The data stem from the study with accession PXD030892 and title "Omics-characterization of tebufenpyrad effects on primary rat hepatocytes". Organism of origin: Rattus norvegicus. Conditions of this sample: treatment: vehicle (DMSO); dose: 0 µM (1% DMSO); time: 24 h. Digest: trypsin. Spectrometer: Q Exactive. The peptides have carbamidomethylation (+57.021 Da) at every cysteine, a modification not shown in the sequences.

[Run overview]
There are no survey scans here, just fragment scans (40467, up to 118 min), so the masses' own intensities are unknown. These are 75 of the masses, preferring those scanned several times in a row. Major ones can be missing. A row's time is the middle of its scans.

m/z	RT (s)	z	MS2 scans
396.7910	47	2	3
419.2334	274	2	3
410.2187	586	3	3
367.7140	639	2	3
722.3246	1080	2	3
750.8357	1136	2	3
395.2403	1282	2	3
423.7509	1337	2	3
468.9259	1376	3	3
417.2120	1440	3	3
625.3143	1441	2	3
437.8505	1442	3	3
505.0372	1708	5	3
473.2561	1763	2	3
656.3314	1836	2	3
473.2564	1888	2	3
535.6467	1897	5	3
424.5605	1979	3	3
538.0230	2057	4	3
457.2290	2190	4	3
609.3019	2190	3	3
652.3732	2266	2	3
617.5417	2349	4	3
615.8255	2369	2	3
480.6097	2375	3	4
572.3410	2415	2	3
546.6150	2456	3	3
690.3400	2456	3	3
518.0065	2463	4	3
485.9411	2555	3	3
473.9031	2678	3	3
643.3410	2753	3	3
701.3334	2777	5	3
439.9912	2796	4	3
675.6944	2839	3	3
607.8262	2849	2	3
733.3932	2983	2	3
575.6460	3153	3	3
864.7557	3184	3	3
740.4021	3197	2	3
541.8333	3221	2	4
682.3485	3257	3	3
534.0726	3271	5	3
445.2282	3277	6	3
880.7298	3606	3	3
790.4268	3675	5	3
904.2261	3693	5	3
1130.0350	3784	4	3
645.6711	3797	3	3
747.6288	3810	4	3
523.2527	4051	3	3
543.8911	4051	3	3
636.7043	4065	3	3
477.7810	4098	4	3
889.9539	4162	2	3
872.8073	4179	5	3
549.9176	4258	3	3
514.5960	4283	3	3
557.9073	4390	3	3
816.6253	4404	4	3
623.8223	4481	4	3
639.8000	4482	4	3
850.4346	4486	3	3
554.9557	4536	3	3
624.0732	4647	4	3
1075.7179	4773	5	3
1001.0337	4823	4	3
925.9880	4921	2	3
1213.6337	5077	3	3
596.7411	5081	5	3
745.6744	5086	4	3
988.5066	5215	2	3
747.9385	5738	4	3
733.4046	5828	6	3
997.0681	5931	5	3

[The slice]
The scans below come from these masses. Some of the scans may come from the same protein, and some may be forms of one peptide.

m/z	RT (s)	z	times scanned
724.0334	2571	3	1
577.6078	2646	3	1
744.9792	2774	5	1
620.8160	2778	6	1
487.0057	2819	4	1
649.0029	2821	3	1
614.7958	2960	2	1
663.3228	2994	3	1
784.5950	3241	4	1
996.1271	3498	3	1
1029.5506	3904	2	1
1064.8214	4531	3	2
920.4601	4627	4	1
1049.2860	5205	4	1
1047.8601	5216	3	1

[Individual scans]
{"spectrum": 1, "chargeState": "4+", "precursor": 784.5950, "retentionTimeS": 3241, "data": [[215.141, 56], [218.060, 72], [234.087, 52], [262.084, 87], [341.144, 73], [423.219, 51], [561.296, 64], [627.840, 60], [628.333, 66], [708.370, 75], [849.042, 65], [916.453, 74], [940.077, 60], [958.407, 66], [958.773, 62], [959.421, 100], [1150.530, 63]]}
Interpretation: TCGCLDEDYYKCWEPLQAHFTPTSR as its M+1 isotope
Probability correct: 90%
From: Homogentisate 1,2-dioxygenase (Hgd, A6IR88)
Fragment assignments: 262.08: b2; 708.37: y6; 916.45: y8; 218.06: CG internal; 958.41: b23^3+; 561.30: y5; 627.84: y11^2+; 234.09: a2; 423.22: y7^2+

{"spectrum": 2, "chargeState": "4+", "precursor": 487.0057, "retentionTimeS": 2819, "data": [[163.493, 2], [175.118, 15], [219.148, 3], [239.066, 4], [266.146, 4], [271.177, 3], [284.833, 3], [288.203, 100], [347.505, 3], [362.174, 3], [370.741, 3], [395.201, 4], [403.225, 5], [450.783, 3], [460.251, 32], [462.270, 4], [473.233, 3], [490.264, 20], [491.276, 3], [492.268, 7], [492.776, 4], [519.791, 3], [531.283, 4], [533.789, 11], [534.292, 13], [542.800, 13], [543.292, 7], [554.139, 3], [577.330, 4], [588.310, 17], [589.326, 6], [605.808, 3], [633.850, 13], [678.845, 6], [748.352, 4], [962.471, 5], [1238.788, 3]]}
Interpretation: KVDFVSGLHTLCGAGDIR
Probability correct: 99%
From: Homogentisate 1,2-dioxygenase (Hgd, A6IR88)
Fragment assignments: 288.20: y2; 460.25: y4; 490.26: b4; 588.31: y6; 175.12: y1; 534.29: b10-H2O^2+ isotope; 542.80: b10^2+; 533.79: b10-H2O^2+; 492.27: b9^2+; 678.85: y13^2+; 589.33: b5; 962.47: y9; 403.23: y3; 462.27: a4; 531.28: y5; 748.35: y7; 395.20: SGLH internal; 266.15: y5^2+; 473.23: b4-NH3; 271.18: y2-NH3; 362.17: VDF internal

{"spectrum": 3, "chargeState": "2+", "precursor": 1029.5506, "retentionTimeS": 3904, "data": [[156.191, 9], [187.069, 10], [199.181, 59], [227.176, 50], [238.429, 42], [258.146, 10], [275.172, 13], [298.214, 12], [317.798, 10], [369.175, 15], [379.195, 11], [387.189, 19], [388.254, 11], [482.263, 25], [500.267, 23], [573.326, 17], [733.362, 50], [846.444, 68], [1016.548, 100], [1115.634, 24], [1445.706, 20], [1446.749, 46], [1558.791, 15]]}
Interpretation: ILADSINSEVGILCNALQK
Probability correct: 99%
From: Phenylalanine-4-hydroxylase (Pah, P04176)
Fragment assignments: 1016.55: y9; 846.44: y7; 199.18: a2; 227.18: b2; 733.36: y6; 482.26: b5-H2O; 1115.63: y10; 500.27: b5; 1445.71: y13; 573.33: y5; 1558.79: y14; 275.17: y2; 298.21: b3; 388.25: y3; 187.07: AD internal; 258.15: y2-NH3

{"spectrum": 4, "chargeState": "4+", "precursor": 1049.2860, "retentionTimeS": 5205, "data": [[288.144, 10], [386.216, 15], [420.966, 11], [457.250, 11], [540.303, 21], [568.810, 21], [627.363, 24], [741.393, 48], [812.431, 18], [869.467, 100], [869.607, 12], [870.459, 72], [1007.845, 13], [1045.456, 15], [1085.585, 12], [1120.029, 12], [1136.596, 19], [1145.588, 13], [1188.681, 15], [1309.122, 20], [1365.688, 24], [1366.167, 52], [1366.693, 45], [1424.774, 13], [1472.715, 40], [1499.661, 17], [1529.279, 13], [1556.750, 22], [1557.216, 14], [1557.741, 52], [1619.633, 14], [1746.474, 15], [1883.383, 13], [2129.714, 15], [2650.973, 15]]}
Interpretation: FSVDVFEETRGYILEVYGVHFELPDLGPIGANGLANPR as its M+3 isotope
Probability correct: 90%
From: Homogentisate 1,2-dioxygenase (Hgd, A6IR88)
Fragment assignments: 869.47: y9; 741.39: y7; 627.36: y6; 1365.69: b23^2+; 1556.75: b27^2+; 568.81: y12^2+; 540.30: y11^2+; 1309.12: b22^2+; 1136.60: y12; 812.43: y8; 386.22: y3; 1145.59: y22-NH3^2+; 457.25: y4

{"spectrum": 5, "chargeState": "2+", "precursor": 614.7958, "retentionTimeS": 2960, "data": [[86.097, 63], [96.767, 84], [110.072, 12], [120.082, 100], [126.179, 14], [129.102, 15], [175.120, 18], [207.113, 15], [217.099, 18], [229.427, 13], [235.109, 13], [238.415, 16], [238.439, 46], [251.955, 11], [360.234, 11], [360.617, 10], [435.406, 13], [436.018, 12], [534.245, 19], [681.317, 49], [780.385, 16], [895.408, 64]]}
Interpretation: FSVDVFEETR
Probability correct: 99%
From: Homogentisate 1,2-dioxygenase (Hgd, A6IR88)
Fragment assignments: 120.08: F immonium; 895.41: y7; 681.32: y5; 534.25: y4; 175.12: y1; 217.10: b2-H2O; 780.39: y6; 207.11: a2; 235.11: b2

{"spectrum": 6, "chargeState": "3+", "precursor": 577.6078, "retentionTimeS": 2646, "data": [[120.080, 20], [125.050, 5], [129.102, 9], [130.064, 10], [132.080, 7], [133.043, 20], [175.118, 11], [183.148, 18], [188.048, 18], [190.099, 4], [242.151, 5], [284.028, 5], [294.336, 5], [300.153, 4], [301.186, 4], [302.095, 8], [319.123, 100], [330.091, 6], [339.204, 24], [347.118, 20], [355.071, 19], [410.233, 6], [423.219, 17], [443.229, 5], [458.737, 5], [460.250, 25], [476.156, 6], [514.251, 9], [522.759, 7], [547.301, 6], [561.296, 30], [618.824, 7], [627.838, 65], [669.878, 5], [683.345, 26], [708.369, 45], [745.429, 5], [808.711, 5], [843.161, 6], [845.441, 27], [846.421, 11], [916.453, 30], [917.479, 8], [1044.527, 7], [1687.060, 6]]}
Interpretation: CWEPLQAHFTPTSR as its M+1 isotope
Probability correct: 99%
From: Homogentisate 1,2-dioxygenase (Hgd, A6IR88)
Fragment assignments: 319.12: a2; 627.84: y11^2+; 708.37: y6; 561.30: y5; 916.45: y8; 845.44: y7; 683.35: y12-H2O^2+; 460.25: y4; 339.20: PLQ internal; 120.08: F immonium; 347.12: b2; 133.04: a1; 423.22: y7^2+; 175.12: y1; 514.25: y9-NH3^2+; 522.76: y9^2+; 618.82: y11-H2O^2+; 1044.53: y9; 476.16: b3; 547.30: PLQAH internal; 458.74: y8^2+; 443.23: y4-NH3; 242.15: LQ internal

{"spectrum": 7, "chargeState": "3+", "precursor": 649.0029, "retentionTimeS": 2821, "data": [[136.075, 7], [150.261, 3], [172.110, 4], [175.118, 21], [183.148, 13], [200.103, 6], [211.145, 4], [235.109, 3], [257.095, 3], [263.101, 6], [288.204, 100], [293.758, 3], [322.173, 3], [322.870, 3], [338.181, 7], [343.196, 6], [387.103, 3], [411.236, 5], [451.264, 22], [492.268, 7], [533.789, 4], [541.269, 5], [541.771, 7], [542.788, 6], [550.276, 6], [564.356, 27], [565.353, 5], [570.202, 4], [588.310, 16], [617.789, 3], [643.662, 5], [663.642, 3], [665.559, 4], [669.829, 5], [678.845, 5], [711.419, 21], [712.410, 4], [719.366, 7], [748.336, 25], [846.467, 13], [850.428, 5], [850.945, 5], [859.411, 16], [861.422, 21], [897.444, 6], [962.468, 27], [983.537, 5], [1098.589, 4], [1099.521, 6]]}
Same neutral mass as scan 2, in a different charge state and at about the same time. Shared peaks include that scan's b9^2+, b10^2+, y1, y2, y6, y7, y9 and y13^2+.
Interpretation: KVDFVSGLHTLCGAGDIR
Probability correct: 99%
From: Homogentisate 1,2-dioxygenase (Hgd, A6IR88)
Fragment assignments: 288.20: y2; 962.47: y9; 748.34: y7; 175.12: y1; 861.42: y8; 859.41: y16^2+; 588.31: y6; 846.47: b8; 719.37: y14-H2O^2+; 492.27: b9^2+; 263.10: DF internal; 1099.52: y10; 343.20: b3; 542.79: b10^2+; 550.28: y10^2+; 541.27: y10-H2O^2+; 983.54: b9; 669.83: y13-H2O^2+; 678.85: y13^2+; 850.43: y16-H2O^2+; 533.79: b10-H2O^2+; 211.15: b2-NH3; 235.11: DF-CO internal

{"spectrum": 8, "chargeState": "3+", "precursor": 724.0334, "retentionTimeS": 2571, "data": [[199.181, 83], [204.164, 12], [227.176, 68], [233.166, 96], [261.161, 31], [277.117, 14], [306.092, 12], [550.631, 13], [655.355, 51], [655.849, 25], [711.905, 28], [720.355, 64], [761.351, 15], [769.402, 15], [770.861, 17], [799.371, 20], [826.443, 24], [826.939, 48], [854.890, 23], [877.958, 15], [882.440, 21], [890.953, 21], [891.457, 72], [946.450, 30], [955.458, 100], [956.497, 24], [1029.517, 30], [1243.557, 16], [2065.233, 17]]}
Interpretation: LFEENDINLTHIESRPSR
Probability correct: 90%
From: Phenylalanine-4-hydroxylase (Pah, P04176)
Fragment assignments: 955.46: y16^2+; 233.17: a2; 720.36: b12^2+; 655.36: y11^2+; 261.16: b2; 946.45: b16-NH3^2+; 711.91: y12^2+; 826.44: y14^2+; 890.95: y15^2+; 882.44: y15-NH3^2+; 769.40: y13^2+; 277.12: FE internal

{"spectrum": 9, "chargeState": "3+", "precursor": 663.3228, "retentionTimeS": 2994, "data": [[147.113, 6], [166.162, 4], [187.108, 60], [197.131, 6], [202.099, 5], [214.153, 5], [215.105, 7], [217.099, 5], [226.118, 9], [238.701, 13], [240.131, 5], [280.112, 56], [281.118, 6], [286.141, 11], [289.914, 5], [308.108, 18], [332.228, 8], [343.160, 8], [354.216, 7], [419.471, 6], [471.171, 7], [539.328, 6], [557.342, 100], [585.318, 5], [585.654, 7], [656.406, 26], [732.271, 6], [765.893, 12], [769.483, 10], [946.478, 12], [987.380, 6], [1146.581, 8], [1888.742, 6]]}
Interpretation: CFYNSDGDFLIVPQKGK
Probability correct: 90%
From: Homogentisate 1,2-dioxygenase (Hgd, A6IR88)
Fragment assignments: 557.34: y5; 187.11: y2-NH3; 280.11: a2; 656.41: y6; 308.11: b2; 769.48: y7; 226.12: PQ internal; 332.23: y3; 354.22: PQK internal; 471.17: b3; 147.11: y1

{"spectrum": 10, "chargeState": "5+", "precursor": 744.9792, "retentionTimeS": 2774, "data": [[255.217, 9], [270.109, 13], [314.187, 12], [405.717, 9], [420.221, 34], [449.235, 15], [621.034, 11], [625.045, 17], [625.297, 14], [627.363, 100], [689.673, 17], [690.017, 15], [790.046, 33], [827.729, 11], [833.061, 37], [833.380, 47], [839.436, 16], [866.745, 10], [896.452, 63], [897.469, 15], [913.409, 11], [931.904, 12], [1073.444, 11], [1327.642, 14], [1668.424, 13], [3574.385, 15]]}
Interpretation: ILPSVSHKPFASIDQGHINHNWDEVGPDPNQLR as its M+3 isotope
Probability correct: 55%
From: Homogentisate 1,2-dioxygenase (Hgd, A6IR88), if the peptide is right
Fragment assignments: 627.36: y5; 896.45: y8; 420.22: y7^2+; 839.44: y7; 270.11: GPD internal; 314.19: y5^2+

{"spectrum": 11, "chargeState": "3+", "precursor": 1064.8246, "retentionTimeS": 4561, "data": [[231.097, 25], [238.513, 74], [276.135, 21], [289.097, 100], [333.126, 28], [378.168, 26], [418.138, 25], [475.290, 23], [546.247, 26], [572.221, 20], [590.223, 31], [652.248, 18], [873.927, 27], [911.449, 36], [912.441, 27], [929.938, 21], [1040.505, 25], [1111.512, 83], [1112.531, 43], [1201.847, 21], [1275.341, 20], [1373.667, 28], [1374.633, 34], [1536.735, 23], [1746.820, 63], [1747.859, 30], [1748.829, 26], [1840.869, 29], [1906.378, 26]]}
Interpretation: TACQEYSVTEFQPLYYVAESFSDAKEK as its M+2 isotope
Probability correct: 90%
From: Phenylalanine-4-hydroxylase (Pah, P04176)
Fragment assignments: 1111.51: y10; 911.45: y8; 590.22: b5; 1373.67: y12; 333.13: b3; 873.93: y15^2+; 378.17: TEF internal; 1040.51: y9; 1536.74: y13; 475.29: y4; 572.22: b5-H2O

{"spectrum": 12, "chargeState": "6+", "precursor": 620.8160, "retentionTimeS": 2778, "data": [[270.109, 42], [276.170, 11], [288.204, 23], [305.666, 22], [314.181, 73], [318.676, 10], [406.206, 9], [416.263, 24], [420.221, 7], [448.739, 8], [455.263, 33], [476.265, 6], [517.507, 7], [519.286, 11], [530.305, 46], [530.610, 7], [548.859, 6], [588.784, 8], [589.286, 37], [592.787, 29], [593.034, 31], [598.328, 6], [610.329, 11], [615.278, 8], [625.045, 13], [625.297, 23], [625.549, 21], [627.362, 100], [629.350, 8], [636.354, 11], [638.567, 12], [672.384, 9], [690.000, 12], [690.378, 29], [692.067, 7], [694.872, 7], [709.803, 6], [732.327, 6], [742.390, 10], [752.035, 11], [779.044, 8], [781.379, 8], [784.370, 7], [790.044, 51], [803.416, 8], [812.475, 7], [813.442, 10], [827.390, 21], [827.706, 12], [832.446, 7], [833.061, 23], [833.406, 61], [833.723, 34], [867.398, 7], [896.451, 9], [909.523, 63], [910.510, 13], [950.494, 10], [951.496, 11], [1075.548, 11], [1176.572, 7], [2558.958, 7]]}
Interpretation: ILPSVSHKPFASIDQGHINHNWDEVGPDPNQLR as its M+2 isotope
Probability correct: 55%
From: Homogentisate 1,2-dioxygenase (Hgd, A6IR88), if the peptide is right
Fragment assignments: 627.36: y5; 314.18: y5^2+; 530.31: y4; 270.11: GPD internal; 416.26: y3; 288.20: y2; 305.67: y5-NH3^2+; 610.33: y5-NH3; 742.39: y6; 896.45: y8; 448.74: y8^2+; 420.22: y7^2+

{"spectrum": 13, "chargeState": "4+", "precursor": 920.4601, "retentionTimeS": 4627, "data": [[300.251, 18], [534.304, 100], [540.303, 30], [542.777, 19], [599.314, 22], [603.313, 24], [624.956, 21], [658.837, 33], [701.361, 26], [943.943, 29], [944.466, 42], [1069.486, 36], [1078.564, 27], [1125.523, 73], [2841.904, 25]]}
Interpretation: TIQELDRFANQILSYGAELDADHPGFKDPVYR
Probability correct: 60%
From: Phenylalanine-4-hydroxylase (Pah, P04176), if the peptide is right
Fragment assignments: 534.30: y4; 1125.52: y20^2+; 658.84: b11^2+; 943.94: y17^2+; 1078.56: y9; 701.36: y12^2+; 599.31: y10-H2O^2+

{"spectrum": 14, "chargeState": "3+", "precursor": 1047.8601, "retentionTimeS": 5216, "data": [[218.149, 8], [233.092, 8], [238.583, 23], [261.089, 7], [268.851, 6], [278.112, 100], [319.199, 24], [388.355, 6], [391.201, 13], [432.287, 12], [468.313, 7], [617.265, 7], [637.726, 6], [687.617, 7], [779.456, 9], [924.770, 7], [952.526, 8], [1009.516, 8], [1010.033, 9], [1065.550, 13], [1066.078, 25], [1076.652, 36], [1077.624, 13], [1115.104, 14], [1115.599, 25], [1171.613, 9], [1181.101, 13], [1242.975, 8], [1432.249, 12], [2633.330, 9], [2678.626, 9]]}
Interpretation: YNLENFMVIN[+0.9840]AVAFDHADPSIFTVLTAK
Probability correct: 70%
From: Homogentisate 1,2-dioxygenase (Hgd, A6IR88), if the peptide is right
Fragment assignments: 278.11: b2; 1076.65: y10; 1066.08: y20^2+; 1115.60: y21^2+; 319.20: y3; 1181.10: y22^2+; 391.20: b3; 432.29: y4; 779.46: y7; 1009.52: y19^2+; 218.15: y2; 617.27: b5-NH3; 261.09: b2-NH3

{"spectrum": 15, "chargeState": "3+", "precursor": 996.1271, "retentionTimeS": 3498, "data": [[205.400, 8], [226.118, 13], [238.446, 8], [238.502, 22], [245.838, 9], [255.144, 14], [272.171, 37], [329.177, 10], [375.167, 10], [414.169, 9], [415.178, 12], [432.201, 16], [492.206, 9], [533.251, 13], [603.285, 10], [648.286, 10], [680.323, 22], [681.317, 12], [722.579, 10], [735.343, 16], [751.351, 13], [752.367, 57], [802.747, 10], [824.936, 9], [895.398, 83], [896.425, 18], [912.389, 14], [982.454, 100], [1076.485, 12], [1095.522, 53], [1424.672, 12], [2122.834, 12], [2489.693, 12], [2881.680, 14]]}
Interpretation: GQNNPQICPYNLYAEQLSGSAFTCPR as its M+1 isotope
Probability correct: 90%
From: Homogentisate 1,2-dioxygenase (Hgd, A6IR88)
Fragment assignments: 982.45: y9; 895.40: y8; 752.37: b7; 1095.52: y10; 272.17: y2; 680.32: y5; 735.34: b7-NH3; 432.20: y3; 912.39: b8; 255.14: y2-NH3; 226.12: PQ internal; 751.35: y6; 533.25: y4; 415.18: y3-NH3; 375.17: PYN internal; 603.29: y11-H2O^2+; 414.17: b4; 492.21: YAEQ internal

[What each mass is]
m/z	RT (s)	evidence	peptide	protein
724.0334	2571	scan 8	LFEENDINLTHIESRPSR	Pah
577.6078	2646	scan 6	CWEPLQAHFTPTSR as its M+1 isotope	Hgd
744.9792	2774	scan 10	ILPSVSHKPFASIDQGHINHNWDEVGPDPNQLR as its M+3 isotope (uncertain)	Hgd, if the peptide is right
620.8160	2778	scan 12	ILPSVSHKPFASIDQGHINHNWDEVGPDPNQLR as its M+2 isotope (uncertain)	Hgd, if the peptide is right
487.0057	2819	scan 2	KVDFVSGLHTLCGAGDIR	Hgd
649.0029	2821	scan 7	KVDFVSGLHTLCGAGDIR	Hgd
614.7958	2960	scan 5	FSVDVFEETR	Hgd
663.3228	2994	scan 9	CFYNSDGDFLIVPQKGK	Hgd
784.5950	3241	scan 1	TCGCLDEDYYKCWEPLQAHFTPTSR as its M+1 isotope	Hgd
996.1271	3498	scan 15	GQNNPQICPYNLYAEQLSGSAFTCPR as its M+1 isotope	Hgd
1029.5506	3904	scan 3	ILADSINSEVGILCNALQK	Pah
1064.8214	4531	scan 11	TACQEYSVTEFQPLYYVAESFSDAKEK as its M+2 isotope	Pah
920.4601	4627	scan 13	TIQELDRFANQILSYGAELDADHPGFKDPVYR (uncertain)	Pah, if the peptide is right
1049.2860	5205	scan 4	FSVDVFEETRGYILEVYGVHFELPDLGPIGANGLANPR as its M+3 isotope	Hgd
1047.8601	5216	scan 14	YNLENFMVIN[+0.9840]AVAFDHADPSIFTVLTAK (uncertain)	Hgd, if the peptide is right

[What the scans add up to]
- Scans 1, 2, 4, 5, 6, 7, 9 and 15: 7 peptides of Homogentisate 1,2-dioxygenase (Hgd, A6IR88). These scans cover residues 28-53, 109-126, 146-162, 188-225 and 415-439 of its 445 residues. Scans 10, 12 and 14 may belong here too.
- Scans 3, 8 and 11: 3 peptides of Phenylalanine-4-hydroxylase (Pah, P04176). These scans cover residues 54-71, 372-398 and 432-450 of its 453 residues. Scan 13 may belong here too.